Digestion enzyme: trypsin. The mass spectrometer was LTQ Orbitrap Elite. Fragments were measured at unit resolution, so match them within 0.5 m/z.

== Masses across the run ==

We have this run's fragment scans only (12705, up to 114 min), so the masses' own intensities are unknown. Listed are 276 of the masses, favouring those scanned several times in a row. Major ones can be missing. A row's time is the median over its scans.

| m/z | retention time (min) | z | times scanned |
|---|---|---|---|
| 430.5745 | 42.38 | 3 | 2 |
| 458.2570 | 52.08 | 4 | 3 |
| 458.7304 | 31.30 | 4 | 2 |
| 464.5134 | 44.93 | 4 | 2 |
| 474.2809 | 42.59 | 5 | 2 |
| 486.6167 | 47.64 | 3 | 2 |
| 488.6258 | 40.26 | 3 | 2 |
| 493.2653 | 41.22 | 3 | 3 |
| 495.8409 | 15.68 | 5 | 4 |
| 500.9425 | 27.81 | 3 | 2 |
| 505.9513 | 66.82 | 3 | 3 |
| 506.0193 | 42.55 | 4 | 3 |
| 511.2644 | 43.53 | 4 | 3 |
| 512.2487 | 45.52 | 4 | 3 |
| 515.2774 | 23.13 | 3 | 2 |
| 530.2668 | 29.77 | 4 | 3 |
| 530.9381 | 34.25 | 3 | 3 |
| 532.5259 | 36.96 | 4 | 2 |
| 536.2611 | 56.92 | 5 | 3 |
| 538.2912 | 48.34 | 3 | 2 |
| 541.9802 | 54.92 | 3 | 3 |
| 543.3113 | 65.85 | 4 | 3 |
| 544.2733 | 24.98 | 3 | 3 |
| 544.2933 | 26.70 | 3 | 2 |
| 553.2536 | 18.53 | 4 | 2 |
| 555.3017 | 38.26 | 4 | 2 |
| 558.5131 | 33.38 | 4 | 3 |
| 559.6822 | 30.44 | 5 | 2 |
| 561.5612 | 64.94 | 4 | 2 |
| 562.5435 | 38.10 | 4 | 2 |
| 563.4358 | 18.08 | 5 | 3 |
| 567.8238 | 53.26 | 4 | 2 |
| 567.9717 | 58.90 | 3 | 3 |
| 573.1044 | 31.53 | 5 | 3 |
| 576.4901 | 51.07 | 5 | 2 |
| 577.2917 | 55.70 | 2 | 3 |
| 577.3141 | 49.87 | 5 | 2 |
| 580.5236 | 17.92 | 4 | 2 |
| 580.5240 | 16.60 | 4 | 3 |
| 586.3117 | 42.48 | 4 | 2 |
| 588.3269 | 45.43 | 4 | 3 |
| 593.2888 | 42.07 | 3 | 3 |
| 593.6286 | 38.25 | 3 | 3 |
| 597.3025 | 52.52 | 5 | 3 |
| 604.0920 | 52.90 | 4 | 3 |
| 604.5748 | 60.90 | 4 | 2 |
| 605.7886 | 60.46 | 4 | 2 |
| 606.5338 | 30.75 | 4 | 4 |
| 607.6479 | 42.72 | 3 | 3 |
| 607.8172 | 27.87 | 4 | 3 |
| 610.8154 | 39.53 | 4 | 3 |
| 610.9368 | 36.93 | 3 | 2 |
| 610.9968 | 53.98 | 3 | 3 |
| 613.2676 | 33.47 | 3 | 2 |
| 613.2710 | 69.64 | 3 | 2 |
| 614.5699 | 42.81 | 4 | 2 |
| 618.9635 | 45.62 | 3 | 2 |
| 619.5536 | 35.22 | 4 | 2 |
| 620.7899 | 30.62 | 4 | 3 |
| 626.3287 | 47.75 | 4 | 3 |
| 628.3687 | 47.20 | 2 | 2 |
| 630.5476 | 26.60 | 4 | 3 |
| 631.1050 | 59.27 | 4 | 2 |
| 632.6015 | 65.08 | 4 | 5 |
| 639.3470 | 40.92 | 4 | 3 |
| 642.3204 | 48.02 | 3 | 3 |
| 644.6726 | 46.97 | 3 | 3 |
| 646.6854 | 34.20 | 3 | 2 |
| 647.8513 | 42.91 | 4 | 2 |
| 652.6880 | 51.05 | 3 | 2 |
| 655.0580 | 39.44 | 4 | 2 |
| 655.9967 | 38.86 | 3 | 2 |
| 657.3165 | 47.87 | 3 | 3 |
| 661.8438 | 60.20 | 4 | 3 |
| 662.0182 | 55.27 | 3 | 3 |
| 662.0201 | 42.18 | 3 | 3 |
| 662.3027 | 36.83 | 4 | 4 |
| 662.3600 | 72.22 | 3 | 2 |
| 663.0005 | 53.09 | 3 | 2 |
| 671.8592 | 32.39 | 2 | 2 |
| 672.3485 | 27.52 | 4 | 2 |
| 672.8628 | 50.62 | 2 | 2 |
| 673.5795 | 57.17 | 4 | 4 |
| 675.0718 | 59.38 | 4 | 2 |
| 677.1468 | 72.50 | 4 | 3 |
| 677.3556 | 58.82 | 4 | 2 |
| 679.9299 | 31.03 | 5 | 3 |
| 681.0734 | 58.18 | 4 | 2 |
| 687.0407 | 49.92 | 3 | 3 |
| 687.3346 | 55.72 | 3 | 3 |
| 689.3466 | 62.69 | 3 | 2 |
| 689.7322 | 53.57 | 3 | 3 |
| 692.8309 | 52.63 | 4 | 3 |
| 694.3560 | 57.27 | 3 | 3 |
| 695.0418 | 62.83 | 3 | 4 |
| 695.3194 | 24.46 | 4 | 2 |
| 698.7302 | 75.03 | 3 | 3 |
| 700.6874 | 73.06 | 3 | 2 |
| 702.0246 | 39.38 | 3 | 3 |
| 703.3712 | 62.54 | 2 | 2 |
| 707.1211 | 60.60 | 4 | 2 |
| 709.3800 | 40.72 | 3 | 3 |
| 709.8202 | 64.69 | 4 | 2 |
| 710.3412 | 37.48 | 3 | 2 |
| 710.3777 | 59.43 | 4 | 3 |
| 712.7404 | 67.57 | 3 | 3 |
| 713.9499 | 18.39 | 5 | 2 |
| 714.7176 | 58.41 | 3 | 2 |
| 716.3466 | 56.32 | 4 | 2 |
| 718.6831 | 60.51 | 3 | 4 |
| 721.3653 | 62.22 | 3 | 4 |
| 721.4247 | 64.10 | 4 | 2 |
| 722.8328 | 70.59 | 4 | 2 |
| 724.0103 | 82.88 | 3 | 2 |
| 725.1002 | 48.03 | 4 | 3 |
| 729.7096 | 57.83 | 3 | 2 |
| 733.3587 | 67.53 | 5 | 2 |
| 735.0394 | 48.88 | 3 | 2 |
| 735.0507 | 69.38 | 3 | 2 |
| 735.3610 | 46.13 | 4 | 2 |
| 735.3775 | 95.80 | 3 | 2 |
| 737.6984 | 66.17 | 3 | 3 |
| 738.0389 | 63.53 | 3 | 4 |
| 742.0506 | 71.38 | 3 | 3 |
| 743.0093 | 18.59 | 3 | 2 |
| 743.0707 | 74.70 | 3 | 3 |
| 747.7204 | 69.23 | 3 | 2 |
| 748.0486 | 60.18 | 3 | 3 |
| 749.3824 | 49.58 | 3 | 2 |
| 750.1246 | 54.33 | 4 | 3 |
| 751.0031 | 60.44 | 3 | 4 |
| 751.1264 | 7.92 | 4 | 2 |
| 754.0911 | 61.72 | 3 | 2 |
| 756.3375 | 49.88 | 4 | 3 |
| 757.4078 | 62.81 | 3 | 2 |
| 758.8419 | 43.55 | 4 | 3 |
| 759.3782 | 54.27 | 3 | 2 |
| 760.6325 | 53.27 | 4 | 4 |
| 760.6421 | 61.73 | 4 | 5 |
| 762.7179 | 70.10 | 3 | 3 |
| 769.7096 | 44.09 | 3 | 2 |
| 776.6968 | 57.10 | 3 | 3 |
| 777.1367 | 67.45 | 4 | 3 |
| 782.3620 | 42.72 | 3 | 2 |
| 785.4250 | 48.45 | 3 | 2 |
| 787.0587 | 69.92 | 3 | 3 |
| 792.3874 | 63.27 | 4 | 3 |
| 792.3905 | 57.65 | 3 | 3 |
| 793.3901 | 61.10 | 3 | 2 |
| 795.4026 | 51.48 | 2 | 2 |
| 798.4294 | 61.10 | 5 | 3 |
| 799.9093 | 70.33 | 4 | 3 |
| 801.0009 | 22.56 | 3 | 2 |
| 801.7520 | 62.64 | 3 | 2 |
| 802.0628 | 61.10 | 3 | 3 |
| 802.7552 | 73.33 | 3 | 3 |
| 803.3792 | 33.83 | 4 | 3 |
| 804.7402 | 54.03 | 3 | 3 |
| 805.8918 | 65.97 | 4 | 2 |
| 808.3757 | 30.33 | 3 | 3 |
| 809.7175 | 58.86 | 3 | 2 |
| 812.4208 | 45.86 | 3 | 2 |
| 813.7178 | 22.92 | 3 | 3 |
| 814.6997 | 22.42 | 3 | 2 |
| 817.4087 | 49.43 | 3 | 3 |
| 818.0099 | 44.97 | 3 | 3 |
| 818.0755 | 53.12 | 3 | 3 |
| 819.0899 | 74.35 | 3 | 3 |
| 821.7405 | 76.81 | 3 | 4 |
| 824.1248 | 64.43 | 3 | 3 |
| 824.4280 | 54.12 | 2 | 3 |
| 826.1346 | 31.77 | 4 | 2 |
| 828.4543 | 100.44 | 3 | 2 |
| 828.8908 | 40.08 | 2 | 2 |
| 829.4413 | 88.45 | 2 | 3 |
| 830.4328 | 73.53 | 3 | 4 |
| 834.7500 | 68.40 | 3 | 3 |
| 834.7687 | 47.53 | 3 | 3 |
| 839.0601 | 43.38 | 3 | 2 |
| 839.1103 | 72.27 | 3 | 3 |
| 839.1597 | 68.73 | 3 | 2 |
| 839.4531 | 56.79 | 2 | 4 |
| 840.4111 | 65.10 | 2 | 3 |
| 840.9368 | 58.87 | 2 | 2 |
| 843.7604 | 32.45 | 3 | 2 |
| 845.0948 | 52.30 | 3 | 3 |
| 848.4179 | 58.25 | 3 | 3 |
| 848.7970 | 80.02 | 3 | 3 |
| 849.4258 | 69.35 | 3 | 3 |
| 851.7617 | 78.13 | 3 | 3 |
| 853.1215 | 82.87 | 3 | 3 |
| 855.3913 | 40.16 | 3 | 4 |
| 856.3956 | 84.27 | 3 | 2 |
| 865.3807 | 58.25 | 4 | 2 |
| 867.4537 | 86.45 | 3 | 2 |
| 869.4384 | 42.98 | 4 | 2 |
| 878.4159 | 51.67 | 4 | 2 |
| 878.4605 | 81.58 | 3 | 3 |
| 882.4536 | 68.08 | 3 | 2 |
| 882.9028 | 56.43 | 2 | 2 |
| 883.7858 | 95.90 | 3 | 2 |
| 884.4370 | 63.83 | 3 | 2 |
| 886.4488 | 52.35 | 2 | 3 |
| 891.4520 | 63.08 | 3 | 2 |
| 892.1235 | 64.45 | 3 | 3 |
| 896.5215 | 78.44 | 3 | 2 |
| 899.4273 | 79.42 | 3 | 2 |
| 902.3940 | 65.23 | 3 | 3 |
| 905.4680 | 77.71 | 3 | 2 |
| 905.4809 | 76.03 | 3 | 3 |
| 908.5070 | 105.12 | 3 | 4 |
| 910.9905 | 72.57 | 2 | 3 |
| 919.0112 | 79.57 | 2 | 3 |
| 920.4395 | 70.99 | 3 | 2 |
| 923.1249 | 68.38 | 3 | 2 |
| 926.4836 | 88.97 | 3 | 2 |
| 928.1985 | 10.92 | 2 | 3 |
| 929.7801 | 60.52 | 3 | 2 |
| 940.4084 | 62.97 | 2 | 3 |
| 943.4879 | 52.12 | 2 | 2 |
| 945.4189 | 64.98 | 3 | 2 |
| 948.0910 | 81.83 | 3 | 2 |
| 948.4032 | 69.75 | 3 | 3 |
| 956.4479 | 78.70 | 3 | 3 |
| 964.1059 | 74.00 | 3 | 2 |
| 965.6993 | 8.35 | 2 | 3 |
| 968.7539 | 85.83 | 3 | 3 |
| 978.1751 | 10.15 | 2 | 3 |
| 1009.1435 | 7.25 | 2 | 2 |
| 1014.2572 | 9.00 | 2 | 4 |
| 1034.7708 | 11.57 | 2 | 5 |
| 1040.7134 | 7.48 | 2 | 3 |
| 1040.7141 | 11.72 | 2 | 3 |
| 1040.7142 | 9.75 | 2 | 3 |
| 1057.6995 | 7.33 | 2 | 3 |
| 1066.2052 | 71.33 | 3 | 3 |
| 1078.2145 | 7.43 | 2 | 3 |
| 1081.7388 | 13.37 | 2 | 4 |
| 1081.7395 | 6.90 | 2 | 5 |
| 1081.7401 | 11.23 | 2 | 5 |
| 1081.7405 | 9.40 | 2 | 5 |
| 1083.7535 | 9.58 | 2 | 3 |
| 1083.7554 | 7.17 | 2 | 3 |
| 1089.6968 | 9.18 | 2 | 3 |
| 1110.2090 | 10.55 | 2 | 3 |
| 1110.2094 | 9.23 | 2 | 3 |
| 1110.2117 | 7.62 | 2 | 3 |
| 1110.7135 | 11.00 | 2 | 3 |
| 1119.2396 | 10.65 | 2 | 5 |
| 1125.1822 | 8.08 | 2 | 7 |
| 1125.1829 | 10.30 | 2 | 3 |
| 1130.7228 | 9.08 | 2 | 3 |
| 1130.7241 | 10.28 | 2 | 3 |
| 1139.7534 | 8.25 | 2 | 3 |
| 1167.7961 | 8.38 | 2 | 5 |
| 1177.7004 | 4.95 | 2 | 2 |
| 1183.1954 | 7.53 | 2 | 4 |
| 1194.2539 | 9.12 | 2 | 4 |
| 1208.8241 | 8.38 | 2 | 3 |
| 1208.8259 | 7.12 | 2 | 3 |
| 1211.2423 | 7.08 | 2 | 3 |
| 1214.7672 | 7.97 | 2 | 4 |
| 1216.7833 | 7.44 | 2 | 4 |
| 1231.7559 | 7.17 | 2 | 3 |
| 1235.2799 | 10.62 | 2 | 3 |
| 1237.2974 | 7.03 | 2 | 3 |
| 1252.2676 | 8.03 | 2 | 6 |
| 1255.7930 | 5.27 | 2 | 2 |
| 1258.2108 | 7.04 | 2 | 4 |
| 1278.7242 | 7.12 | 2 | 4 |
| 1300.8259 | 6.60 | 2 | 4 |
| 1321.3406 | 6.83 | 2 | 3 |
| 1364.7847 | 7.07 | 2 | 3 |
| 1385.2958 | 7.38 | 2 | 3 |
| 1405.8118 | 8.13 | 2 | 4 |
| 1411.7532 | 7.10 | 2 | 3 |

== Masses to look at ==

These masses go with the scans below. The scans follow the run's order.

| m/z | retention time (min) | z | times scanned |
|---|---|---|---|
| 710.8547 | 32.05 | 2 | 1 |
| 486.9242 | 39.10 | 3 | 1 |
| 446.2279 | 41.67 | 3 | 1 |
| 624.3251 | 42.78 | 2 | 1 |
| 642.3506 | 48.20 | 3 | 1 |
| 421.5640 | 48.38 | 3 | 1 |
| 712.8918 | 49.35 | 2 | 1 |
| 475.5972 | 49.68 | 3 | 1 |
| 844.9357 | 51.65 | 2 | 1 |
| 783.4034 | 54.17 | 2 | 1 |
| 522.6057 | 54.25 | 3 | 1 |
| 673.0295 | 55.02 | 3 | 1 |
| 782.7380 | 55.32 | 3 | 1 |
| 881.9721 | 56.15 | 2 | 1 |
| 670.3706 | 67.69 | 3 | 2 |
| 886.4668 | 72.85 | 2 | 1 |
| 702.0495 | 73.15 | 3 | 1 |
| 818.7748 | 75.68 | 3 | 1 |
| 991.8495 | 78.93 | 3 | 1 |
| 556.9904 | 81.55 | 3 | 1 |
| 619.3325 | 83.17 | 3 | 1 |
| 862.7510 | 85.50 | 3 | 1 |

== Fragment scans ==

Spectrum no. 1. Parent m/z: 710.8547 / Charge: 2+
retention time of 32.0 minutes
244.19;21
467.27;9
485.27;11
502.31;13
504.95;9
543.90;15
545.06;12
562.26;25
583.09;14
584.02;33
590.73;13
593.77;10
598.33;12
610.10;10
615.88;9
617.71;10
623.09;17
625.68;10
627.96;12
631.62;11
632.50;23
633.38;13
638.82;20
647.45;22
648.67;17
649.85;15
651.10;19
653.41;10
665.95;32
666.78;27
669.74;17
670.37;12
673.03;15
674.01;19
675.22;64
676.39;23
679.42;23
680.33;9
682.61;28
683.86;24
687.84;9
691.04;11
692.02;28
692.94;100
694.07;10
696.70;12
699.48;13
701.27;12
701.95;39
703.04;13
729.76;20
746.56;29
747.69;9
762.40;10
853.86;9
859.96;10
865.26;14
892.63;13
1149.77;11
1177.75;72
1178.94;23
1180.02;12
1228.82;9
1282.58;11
Interpretation: SASC[Carbamidomethyl]RIPFGSNPK (prob. 90%)
Interpreted peaks: 244.19: y2 | 485.27: y5-NH3 | 502.31: y5 | 562.26: b5 | 675.22: b6 | 676.39: b6 iso1 | 701.95: p-H2O(2+) | 746.56: y7 | 747.69: y7 iso1 | 1177.75: b11 | 1178.94: b11 iso1

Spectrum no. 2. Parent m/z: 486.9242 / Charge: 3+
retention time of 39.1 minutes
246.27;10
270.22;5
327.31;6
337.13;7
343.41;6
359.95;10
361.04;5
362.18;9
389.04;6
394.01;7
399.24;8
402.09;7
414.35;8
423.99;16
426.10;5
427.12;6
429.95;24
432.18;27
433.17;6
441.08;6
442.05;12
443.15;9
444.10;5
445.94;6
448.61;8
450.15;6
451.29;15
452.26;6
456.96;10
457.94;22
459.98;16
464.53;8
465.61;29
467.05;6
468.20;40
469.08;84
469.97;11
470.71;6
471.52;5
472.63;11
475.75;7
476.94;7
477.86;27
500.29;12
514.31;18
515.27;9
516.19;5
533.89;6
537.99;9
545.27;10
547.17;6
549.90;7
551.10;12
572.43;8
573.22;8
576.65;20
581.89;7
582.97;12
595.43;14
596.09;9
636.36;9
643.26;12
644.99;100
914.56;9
Interpretation: GIVDSGEKQIADAR (prob. 99%)
Interpreted peaks: 246.27: y2 | 270.22: b3 | 394.01: b8(2+) | 432.18: y4 | 433.17: y4 iso1 | 457.94: b9(2+) | 468.20: y13(3+) | 514.31: b10(2+) | 537.99: y10(2+) | 545.27: y5 | 549.90: b11(2+) | 595.43: y11(2+) | 643.26: b13(2+) | 644.99: y12(2+) | 914.56: b9

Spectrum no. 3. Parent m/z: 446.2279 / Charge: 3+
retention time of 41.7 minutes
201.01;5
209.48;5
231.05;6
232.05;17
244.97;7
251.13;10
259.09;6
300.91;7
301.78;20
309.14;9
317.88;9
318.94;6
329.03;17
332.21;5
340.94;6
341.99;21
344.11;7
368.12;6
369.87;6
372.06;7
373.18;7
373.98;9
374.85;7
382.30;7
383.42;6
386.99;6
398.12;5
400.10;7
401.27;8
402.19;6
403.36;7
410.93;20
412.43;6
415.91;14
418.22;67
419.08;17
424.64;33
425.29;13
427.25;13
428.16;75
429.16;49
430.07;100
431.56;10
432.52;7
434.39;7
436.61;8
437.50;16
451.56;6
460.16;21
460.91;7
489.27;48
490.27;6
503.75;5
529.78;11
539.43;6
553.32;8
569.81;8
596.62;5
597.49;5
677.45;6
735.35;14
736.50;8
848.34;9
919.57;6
Interpretation: YDKAAADLAWGR (prob. 99%)
Interpreted peaks: 232.05: y2 | 251.13: a2 | 301.78: y5(2+) or b6-H2O(2+) | 368.12: b7(2+) | 401.27: y3-NH3 | 415.91: b8-H2O(2+) | 418.22: y3 | 419.08: y3 iso1 | 424.64: b8(2+) | 430.07: y8(2+) | 460.16: b9(2+) or b4-H2O | 489.27: y4 | 490.27: y4 iso1 | 529.78: y10(2+) | 553.32: b10(2+) | 735.35: b7 | 736.50: b7 iso1 | 848.34: b8 | 919.57: b9

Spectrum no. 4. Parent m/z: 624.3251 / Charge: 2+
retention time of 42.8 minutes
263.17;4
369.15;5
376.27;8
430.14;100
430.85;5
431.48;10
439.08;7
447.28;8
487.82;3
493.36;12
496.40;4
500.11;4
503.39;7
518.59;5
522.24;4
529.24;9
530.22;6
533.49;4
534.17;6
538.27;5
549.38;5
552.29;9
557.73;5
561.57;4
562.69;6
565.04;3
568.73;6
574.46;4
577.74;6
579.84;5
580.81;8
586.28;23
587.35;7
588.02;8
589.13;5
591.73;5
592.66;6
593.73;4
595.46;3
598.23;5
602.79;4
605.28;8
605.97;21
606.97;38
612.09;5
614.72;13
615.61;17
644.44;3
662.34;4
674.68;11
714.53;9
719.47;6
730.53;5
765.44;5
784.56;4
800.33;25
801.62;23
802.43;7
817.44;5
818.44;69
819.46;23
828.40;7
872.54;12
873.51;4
Interpretation: DFLASQGVPASR (prob. 99%)
Interpreted peaks: 263.17: b2 | 376.27: b3 | 430.14: y4 | 447.28: b4 | 493.36: y10(2+) | 529.24: y5 | 534.17: b5 | 586.28: y6 | 587.35: y6 iso1 | 615.61: p-H2O(2+) | 644.44: b6-H2O | 662.34: b6 | 714.53: y7 | 719.47: b7 | 800.33: b8-H2O | 801.62: y8 | 802.43: y8 iso1 | 818.44: b8 | 819.46: b8 iso1 | 872.54: y9 | 873.51: y9 iso1

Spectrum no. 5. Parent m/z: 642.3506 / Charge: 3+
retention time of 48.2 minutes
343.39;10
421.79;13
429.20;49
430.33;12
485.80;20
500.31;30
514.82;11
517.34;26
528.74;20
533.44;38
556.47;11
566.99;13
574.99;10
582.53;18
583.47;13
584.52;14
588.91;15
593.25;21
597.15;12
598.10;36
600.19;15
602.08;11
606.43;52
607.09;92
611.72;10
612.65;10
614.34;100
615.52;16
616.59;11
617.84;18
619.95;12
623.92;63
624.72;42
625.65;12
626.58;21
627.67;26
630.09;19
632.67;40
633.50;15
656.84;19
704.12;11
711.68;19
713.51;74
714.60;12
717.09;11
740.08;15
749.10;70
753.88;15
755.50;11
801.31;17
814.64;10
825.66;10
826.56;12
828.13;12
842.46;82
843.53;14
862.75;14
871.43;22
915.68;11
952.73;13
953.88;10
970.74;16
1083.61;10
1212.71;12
Interpretation: ALIGKEVGDSIEVNAPGGAK (prob. 99%)
Interpreted peaks: 421.79: y9(2+) | 429.20: y5 | 430.33: y5 iso1 | 485.80: b10(2+) | 500.31: y6 | 533.44: b11-H2O(2+) | 607.09: b12(2+) | 614.34: y7 | 615.52: y7 iso1 | 713.51: y8 or b14(2+) | 740.08: b15-H2O(2+) | 749.10: b15(2+) | 814.64: y17(2+) | 842.46: y9 | 843.53: y9 iso1 | 871.43: y18(2+) | 1083.61: b11 | 1212.71: b12

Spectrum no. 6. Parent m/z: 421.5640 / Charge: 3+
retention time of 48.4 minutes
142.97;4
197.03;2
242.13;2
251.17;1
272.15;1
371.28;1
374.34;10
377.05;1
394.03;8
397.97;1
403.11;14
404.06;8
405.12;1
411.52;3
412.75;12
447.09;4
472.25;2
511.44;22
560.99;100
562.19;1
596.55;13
Interpretation: AAVEALEERFK (prob. 99%)
Interpreted peaks: 142.97: b2 | 374.34: y9(3+) | 411.52: y6(2+) | 447.09: y7(2+) | 511.44: y8(2+) | 560.99: y9(2+) | 596.55: y10(2+)

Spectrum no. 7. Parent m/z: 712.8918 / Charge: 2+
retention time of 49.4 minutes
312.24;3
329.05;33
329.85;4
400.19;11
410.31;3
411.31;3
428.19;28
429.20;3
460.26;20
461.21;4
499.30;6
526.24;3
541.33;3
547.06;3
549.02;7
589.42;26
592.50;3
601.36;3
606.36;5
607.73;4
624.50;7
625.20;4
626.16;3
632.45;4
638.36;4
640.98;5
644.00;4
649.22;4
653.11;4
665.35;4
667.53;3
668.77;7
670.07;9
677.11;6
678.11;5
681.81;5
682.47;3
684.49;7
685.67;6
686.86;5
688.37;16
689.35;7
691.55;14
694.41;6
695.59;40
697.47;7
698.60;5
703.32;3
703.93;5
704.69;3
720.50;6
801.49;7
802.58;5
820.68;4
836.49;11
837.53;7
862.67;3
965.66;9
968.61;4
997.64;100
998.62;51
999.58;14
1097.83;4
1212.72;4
Interpretation: VNDVPVLVEPSTR (prob. 99%)
Interpreted peaks: 312.24: b3-NH3 | 329.05: b3 | 400.19: a4 | 410.31: b4-H2O | 428.19: b4 | 429.20: b4 iso1 | 460.26: y4 | 461.21: y4 iso1 | 499.30: y9(2+) | 589.42: y5 | 624.50: b6 | 688.37: y6 | 689.35: y6 iso1 | 703.93: p-H2O(2+) | 720.50: b7-NH3 | 801.49: y7 | 836.49: b8 | 837.53: b8 iso1 | 965.66: b9 | 997.64: y9 | 998.62: y9 iso1

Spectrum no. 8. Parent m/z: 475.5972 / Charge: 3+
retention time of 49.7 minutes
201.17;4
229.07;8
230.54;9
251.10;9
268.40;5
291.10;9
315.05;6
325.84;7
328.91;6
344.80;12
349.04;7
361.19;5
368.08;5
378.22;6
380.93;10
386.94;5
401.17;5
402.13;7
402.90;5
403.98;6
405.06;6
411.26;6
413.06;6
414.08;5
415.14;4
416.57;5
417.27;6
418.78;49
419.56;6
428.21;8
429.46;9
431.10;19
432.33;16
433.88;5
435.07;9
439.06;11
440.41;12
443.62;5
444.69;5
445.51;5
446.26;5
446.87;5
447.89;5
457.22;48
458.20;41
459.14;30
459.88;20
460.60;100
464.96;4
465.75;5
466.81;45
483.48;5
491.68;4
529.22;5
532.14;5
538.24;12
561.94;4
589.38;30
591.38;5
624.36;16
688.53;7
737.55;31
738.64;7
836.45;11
Same neutral mass as scan 7, in a different charge state and at about the same time. Recurring here: that scan's b4, b6, b8, y4, y5 and y6.
Interpretation: VNDVPVLVEPSTR (prob. 99%)
Interpreted peaks: 344.80: y6(2+) | 411.26: b4-NH3 | 418.78: b8(2+) | 428.21: b4 | 460.60: y4 | 589.38: y5 | 624.36: b6 | 688.53: y6 | 737.55: b7 | 738.64: b7 iso1 | 836.45: b8

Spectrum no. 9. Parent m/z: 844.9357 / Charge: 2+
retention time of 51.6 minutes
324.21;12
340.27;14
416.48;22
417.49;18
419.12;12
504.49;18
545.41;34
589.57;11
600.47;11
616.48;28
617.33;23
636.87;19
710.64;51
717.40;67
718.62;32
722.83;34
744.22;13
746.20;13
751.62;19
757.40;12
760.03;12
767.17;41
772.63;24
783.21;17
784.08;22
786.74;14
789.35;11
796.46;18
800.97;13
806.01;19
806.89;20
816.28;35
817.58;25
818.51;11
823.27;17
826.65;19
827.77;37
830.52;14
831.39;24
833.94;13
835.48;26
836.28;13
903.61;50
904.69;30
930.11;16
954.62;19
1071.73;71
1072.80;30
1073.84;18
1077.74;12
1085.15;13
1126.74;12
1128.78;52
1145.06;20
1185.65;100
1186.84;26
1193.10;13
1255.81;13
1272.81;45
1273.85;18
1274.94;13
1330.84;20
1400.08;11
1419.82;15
Interpretation: GVIFSGGPASVTAEGSPR (prob. 99%)
Interpreted peaks: 416.48: y4 | 504.49: b5 | 545.41: y5 | 600.47: b7-H2O | 616.48: y6 | 710.64: y15(2+) | 717.40: y7 | 767.17: y16(2+) | 903.61: y9 | 904.69: y9 iso1 | 954.62: b11-H2O | 1071.73: y11 | 1072.80: y11 iso1 | 1126.74: b13-H2O | 1128.78: y12 | 1185.65: y13 | 1186.84: y13 iso1 | 1255.81: b14-H2O | 1272.81: y14 | 1330.84: b15 | 1419.82: y15

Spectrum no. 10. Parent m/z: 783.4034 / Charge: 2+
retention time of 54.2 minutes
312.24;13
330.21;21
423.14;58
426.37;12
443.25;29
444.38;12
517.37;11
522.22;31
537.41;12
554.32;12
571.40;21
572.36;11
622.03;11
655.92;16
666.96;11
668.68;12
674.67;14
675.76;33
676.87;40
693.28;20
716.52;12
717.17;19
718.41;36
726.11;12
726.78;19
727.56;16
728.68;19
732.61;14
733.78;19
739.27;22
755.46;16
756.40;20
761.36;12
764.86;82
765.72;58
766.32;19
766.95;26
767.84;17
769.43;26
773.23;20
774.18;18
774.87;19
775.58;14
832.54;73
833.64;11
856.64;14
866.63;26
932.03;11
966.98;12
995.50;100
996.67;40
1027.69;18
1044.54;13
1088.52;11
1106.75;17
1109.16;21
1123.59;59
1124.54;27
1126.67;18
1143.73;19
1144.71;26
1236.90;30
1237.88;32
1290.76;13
Interpretation: TNNLQYNPVVFEK (prob. 99%)
Interpreted peaks: 312.24: b3-H2O | 330.21: b3 | 423.14: y3 | 443.25: b4 | 444.38: b4 iso1 | 522.22: y4 | 554.32: b5-NH3 | 571.40: b5 | 675.76: y11(2+) | 718.41: y6 | 832.54: y7 | 833.64: y7 iso1 | 995.50: y8 | 996.67: y8 iso1 | 1044.54: b9 | 1123.59: y9 | 1124.54: y9 iso1 | 1143.73: b10 | 1236.90: y10 | 1290.76: b11

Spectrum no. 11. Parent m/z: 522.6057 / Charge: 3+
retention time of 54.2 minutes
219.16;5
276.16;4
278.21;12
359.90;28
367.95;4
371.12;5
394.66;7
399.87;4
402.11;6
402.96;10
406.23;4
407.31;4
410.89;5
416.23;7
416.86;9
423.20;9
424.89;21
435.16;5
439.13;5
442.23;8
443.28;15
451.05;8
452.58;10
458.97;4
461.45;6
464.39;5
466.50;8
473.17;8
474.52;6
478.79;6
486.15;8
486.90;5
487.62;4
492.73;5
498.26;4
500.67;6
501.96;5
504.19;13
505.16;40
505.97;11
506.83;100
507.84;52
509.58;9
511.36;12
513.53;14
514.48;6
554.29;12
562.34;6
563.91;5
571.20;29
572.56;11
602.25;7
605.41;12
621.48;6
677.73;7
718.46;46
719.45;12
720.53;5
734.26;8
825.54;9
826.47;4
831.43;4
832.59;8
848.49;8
Same neutral mass as scan 10, in a different charge state and at about the same time. The peaks in common include scan 10's b4, b5, y3, y6 and y7.
Interpretation: TNNLQYNPVVFEK (prob. 99%)
Interpreted peaks: 276.16: y2 | 359.90: y6(2+) | 416.86: y7(2+) | 423.20: y3 | 424.89: b7(2+) | 443.28: b4 | 473.17: b8(2+) | 498.26: y8(2+) | 554.29: b5-NH3 | 562.34: y9(2+) | 571.20: b5 | 572.56: b10(2+) | 621.48: y5 | 718.46: y6 | 719.45: y6 iso1 | 734.26: b6 | 832.59: y7 | 848.49: b7

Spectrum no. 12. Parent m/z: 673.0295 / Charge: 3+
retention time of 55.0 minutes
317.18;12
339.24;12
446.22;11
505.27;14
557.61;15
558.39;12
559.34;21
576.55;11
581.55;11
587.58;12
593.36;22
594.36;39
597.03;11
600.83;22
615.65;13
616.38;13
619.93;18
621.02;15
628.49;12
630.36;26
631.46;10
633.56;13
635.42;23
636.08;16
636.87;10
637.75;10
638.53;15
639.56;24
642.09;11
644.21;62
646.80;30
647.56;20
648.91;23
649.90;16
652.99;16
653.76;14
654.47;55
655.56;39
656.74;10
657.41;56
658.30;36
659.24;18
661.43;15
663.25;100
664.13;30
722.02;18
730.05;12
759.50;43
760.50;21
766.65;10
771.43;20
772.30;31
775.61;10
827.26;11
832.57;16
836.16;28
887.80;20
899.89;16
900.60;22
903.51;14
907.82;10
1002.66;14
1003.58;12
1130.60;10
Interpretation: AFEKVQEAVQKEALEAAR (prob. 99%)
Interpreted peaks: 317.18: y3 | 446.22: y4 | 559.34: y5 | 593.36: y11(2+) | 630.36: y6 | 631.46: y6 iso1 | 722.02: y13(2+) | 730.05: b13(2+) | 759.50: y7 | 760.50: y7 iso1 | 771.43: y14(2+) | 832.57: b7 | 899.89: y16(2+) | 903.51: b8 | 1002.66: b9 | 1130.60: b10

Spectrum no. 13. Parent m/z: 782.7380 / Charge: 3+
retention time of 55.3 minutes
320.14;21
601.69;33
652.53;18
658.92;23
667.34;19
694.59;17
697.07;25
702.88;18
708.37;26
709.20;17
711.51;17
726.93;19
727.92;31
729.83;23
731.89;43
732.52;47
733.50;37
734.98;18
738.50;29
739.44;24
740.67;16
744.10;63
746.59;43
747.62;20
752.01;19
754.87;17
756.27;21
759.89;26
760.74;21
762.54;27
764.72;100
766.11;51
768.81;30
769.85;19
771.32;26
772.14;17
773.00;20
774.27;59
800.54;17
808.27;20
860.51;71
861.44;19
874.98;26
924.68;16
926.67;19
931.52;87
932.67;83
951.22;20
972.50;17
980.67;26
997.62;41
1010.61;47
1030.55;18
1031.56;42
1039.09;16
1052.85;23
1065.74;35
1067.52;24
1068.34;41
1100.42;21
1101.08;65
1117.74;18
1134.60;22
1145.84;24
Interpretation: VLDENKGQIGFDVAQNETGLAK (prob. 90%)
Interpreted peaks: 601.69: b11(2+) | 658.92: b12(2+) | 708.37: b13(2+) | 731.89: y14(2+) | 732.52: y7 | 734.98: b14-H2O(2+) | 744.10: b14(2+) | 808.27: b15(2+) | 860.51: y8 | 861.44: y8 iso1 | 931.52: y9 | 997.62: b9 | 1030.55: y10 | 1067.52: y20(2+)

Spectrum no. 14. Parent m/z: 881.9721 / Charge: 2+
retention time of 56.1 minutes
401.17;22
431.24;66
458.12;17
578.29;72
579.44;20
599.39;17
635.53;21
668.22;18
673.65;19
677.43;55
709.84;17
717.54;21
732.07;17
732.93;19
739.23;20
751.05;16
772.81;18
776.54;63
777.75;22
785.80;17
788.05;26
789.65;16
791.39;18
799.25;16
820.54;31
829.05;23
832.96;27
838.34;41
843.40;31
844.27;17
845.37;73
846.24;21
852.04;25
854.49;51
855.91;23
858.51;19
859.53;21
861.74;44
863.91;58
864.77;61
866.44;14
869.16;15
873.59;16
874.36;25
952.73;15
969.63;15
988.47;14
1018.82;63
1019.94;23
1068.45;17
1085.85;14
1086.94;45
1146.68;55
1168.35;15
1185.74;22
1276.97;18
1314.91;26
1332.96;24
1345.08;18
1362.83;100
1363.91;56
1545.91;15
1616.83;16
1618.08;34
Interpretation: STLVSEQNQVVFNVAK (prob. 99%)
Interpreted peaks: 401.17: b4 | 431.24: y4 | 578.29: y5 | 579.44: y5 iso1 | 599.39: b6-H2O | 677.43: y6 | 717.54: a7 | 776.54: y7 | 788.05: y14(2+) | 838.34: y15(2+) | 859.53: b8 | 969.63: b9-H2O | 1018.82: y9 | 1019.94: y9 iso1 | 1146.68: y10 | 1185.74: b11 | 1362.83: y12 | 1363.91: y12 iso1 | 1545.91: b14 | 1616.83: b15

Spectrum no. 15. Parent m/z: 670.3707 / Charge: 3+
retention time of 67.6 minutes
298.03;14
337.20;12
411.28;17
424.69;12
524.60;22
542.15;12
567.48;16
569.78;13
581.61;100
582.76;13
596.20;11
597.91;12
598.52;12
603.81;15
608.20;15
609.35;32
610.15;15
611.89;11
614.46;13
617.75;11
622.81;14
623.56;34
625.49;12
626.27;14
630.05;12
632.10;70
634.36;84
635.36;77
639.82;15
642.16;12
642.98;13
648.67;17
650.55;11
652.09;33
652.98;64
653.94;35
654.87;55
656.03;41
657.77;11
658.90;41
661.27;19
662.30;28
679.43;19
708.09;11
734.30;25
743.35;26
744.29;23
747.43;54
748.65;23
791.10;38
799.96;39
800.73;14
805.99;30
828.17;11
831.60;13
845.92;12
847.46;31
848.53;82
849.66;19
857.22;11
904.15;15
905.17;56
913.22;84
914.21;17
Interpretation: AILLLAEHDNATLSDLTAK (prob. 99%)
Interpreted peaks: 411.28: b4 | 581.61: b11(2+) | 609.35: y17(3+) | 632.10: b12(2+) | 634.36: y6 | 708.09: y13(2+) | 743.35: y14(2+) | 747.43: y7 | 799.96: y15(2+) | 845.92: b16(2+) | 848.53: y8 | 849.66: y8 iso1 | 913.22: y17(2+)

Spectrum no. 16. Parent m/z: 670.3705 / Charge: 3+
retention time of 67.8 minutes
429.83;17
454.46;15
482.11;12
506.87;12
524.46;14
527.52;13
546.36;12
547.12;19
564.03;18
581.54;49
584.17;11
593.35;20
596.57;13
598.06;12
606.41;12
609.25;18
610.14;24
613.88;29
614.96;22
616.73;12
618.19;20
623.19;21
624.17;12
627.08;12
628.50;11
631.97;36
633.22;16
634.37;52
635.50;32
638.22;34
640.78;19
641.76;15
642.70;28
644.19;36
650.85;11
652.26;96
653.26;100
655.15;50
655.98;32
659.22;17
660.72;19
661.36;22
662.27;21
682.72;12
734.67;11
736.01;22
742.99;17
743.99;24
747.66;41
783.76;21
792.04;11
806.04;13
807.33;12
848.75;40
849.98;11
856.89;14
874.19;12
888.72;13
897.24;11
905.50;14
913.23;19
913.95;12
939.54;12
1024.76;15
The same precursor as scan 15 and at about the same time. The peaks in common include scan 15's b11(2+), b12(2+), y6, y7, y8 and y17(2+).
Interpretation: AILLLAEHDNATLSDLTAK (prob. 90%)
Interpreted peaks: 524.46: b5 | 581.54: b11(2+) | 631.97: b12(2+) | 634.37: y6 | 747.66: y7 | 848.75: y8 | 856.89: y16(2+) | 913.23: y17(2+)

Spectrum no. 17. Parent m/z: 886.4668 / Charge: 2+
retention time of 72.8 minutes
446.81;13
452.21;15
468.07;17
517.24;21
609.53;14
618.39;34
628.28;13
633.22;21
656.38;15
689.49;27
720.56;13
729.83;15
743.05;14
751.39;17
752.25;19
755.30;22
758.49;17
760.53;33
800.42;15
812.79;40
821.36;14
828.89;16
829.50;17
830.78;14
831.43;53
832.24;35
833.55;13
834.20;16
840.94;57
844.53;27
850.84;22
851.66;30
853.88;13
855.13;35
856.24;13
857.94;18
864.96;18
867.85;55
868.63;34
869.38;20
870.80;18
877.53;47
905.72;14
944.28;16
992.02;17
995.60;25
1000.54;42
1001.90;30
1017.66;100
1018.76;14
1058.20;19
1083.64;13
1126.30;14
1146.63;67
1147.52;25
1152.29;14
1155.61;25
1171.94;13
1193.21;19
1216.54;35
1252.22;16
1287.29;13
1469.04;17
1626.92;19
Interpretation: ILNDGLEGEAAATAWLK (prob. 99%)
Interpreted peaks: 517.24: y4 | 609.53: b6-NH3 | 618.39: y5 | 689.49: y6 | 755.30: b7 | 760.53: y7 | 831.43: y8 | 832.24: y8 iso1 | 877.53: p-H2O(2+) | 995.60: b10-NH3 | 1017.66: y10 | 1018.76: y10 iso1 | 1083.64: b11 | 1146.63: y11 | 1147.52: y11 iso1

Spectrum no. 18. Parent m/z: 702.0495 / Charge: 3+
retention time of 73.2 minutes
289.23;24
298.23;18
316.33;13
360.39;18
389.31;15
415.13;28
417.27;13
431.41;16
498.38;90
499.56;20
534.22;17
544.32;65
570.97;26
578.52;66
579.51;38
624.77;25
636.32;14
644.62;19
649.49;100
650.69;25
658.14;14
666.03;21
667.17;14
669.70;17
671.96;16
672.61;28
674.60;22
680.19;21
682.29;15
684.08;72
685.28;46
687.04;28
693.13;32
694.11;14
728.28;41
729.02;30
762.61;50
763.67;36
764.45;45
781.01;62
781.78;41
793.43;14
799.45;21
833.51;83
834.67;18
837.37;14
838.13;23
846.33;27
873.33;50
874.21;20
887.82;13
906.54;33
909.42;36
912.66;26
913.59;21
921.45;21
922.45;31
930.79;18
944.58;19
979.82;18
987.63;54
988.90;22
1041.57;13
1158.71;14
Interpretation: TTLVEPTSGNTGIALAFAAAAK (prob. 99%)
Interpreted peaks: 289.23: y3 | 298.23: b3-H2O | 316.33: b3 | 360.39: y4 | 417.27: y9(2+) | 431.41: y5 | 544.32: b5 | 570.97: b12-H2O(2+) | 578.52: y6 | 636.32: b13(2+) | 649.49: y7 | 671.96: b14(2+) | 682.29: y15(2+) | 728.28: b15(2+) | 762.61: y8 | 781.01: y17(2+) | 833.51: y9 | 834.67: y9 iso1 | 873.33: b18(2+) | 979.82: b21(2+) | 1158.71: b12

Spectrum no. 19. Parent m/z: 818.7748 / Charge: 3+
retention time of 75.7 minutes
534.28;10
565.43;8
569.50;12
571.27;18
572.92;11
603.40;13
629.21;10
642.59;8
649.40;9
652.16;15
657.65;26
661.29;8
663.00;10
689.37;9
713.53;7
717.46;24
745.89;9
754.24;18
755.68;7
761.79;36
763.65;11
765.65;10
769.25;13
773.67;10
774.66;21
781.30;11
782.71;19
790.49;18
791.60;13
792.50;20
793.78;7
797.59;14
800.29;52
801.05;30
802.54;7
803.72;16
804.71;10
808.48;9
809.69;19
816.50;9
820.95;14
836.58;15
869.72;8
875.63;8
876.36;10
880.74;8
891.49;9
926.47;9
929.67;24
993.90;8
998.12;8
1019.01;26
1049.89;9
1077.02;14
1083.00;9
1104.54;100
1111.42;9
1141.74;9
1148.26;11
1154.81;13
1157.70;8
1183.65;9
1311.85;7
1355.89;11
Interpretation: ALGEKAEAELEGVDILVNNAGITK (prob. 90%)
Interpreted peaks: 603.40: y6 | 629.21: y12(2+) | 649.40: b13(2+) | 657.65: y13(2+) | 717.46: y7 | 763.65: b15(2+) | 816.50: y8 | 869.72: b17(2+) or y17-H2O(2+) | 926.47: b18(2+) | 929.67: y9 | 1019.01: b20(2+) | 1104.54: b22(2+) | 1141.74: b11 | 1154.81: b23(2+) | 1157.70: y11

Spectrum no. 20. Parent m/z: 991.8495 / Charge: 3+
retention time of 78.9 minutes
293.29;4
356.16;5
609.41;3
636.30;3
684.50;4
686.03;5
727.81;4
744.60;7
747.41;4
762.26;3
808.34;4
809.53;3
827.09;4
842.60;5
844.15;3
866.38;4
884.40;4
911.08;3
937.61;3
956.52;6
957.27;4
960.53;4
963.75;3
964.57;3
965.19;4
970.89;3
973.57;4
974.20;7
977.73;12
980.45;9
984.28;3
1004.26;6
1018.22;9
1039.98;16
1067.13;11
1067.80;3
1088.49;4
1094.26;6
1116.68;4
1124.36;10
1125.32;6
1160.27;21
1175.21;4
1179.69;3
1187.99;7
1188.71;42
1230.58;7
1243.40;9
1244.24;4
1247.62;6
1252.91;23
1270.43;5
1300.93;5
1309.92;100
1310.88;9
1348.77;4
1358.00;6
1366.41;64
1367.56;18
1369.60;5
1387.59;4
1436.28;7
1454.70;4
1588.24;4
Interpretation: NQIDQGADVIYAAAGATGIGVLQTAADNKK (prob. 90%)
Interpreted peaks: 356.16: b3 | 747.41: y7 | 960.53: y20(2+) | 1124.36: y23(2+) | 1243.40: y26-H2O(2+) | 1309.92: y27(2+) | 1366.41: y28(2+)

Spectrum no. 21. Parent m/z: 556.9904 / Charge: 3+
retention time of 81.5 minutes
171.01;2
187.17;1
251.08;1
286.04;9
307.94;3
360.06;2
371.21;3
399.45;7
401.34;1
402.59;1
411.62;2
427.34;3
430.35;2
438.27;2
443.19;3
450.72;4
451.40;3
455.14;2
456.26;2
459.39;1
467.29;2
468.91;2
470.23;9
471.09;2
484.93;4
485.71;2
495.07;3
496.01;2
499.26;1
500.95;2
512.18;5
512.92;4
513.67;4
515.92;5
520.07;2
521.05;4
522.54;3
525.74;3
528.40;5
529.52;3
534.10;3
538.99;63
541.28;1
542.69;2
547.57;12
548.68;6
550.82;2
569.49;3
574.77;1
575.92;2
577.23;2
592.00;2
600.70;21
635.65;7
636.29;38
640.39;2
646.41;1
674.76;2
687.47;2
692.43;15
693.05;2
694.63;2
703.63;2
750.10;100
Interpretation: GIDLAVAEVVKDLQAK (prob. 98%)
Interpreted peaks: 286.04: b3 | 450.72: y8(2+) | 470.23: b5 | 471.09: b5 iso1 | 569.49: b6 | 600.70: y11(2+) | 636.29: y12(2+) | 692.43: y13(2+) | 750.10: y14(2+)

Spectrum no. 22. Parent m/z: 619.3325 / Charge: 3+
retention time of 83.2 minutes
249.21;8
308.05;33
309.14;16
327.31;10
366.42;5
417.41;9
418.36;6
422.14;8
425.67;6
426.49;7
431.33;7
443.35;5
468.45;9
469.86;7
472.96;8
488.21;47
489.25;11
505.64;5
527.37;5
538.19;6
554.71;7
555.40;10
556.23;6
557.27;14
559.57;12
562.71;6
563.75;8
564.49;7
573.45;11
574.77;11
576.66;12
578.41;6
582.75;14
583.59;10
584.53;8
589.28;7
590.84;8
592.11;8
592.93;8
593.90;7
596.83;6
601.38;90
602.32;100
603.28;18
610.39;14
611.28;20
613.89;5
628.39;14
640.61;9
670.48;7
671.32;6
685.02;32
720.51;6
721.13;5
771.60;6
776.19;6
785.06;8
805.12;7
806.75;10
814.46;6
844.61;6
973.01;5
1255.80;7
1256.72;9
Interpretation: LNVVEDTIENQIAELR (prob. 99%)
Interpreted peaks: 327.31: b3 | 417.41: y3 | 426.49: b4 | 488.21: y4 | 489.25: y4 iso1 | 555.40: b5 | 564.49: b10(2+) | 601.38: y5 | 628.39: b11(2+) | 670.48: b6 | 685.02: b12(2+) | 720.51: b13(2+) | 771.60: b7 | 785.06: b14(2+) | 1255.80: b11

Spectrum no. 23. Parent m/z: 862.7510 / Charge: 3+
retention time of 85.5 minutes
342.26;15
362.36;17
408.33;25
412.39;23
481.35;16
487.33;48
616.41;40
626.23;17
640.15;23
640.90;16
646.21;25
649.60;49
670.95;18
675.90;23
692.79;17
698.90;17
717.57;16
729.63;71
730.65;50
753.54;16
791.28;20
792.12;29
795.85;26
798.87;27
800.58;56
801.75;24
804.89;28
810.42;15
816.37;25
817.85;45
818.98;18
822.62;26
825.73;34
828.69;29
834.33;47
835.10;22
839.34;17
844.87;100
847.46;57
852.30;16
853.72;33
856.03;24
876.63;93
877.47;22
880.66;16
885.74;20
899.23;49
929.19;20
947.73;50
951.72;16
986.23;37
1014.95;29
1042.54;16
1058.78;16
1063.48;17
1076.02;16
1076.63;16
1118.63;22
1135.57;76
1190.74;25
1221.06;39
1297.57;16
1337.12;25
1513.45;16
Interpretation: GNADNGSSSSSSVFVDQAFIELGGLK (prob. 90%)
Interpreted peaks: 487.33: y5 | 616.41: y6 or b7 | 649.60: b14(2+) | 698.90: b15(2+) | 729.63: y7 | 876.63: y8 | 899.23: y17(2+) | 947.73: y9 | 986.23: y19(2+) or b20(2+) | 1135.57: b23(2+) | 1190.74: y11 | 1221.06: b25(2+) | 1297.57: b14

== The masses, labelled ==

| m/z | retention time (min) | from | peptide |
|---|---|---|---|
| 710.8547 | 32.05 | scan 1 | SASC[Carbamidomethyl]RIPFGSNPK |
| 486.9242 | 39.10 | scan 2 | GIVDSGEKQIADAR |
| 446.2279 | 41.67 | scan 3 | YDKAAADLAWGR |
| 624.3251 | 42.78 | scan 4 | DFLASQGVPASR |
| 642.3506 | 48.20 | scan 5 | ALIGKEVGDSIEVNAPGGAK |
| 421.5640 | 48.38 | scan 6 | AAVEALEERFK |
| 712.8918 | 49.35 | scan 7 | VNDVPVLVEPSTR |
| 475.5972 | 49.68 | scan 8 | VNDVPVLVEPSTR |
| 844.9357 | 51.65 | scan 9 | GVIFSGGPASVTAEGSPR |
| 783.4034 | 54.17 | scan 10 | TNNLQYNPVVFEK |
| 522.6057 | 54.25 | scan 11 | TNNLQYNPVVFEK |
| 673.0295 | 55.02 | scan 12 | AFEKVQEAVQKEALEAAR |
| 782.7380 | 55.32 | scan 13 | VLDENKGQIGFDVAQNETGLAK |
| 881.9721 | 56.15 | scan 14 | STLVSEQNQVVFNVAK |
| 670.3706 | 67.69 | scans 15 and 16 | AILLLAEHDNATLSDLTAK |
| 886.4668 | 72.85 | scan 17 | ILNDGLEGEAAATAWLK |
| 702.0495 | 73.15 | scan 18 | TTLVEPTSGNTGIALAFAAAAK |
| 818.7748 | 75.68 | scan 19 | ALGEKAEAELEGVDILVNNAGITK |
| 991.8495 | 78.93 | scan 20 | NQIDQGADVIYAAAGATGIGVLQTAADNKK |
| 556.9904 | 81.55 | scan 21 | GIDLAVAEVVKDLQAK |
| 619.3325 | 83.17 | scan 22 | LNVVEDTIENQIAELR |
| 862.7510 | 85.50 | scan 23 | GNADNGSSSSSSVFVDQAFIELGGLK |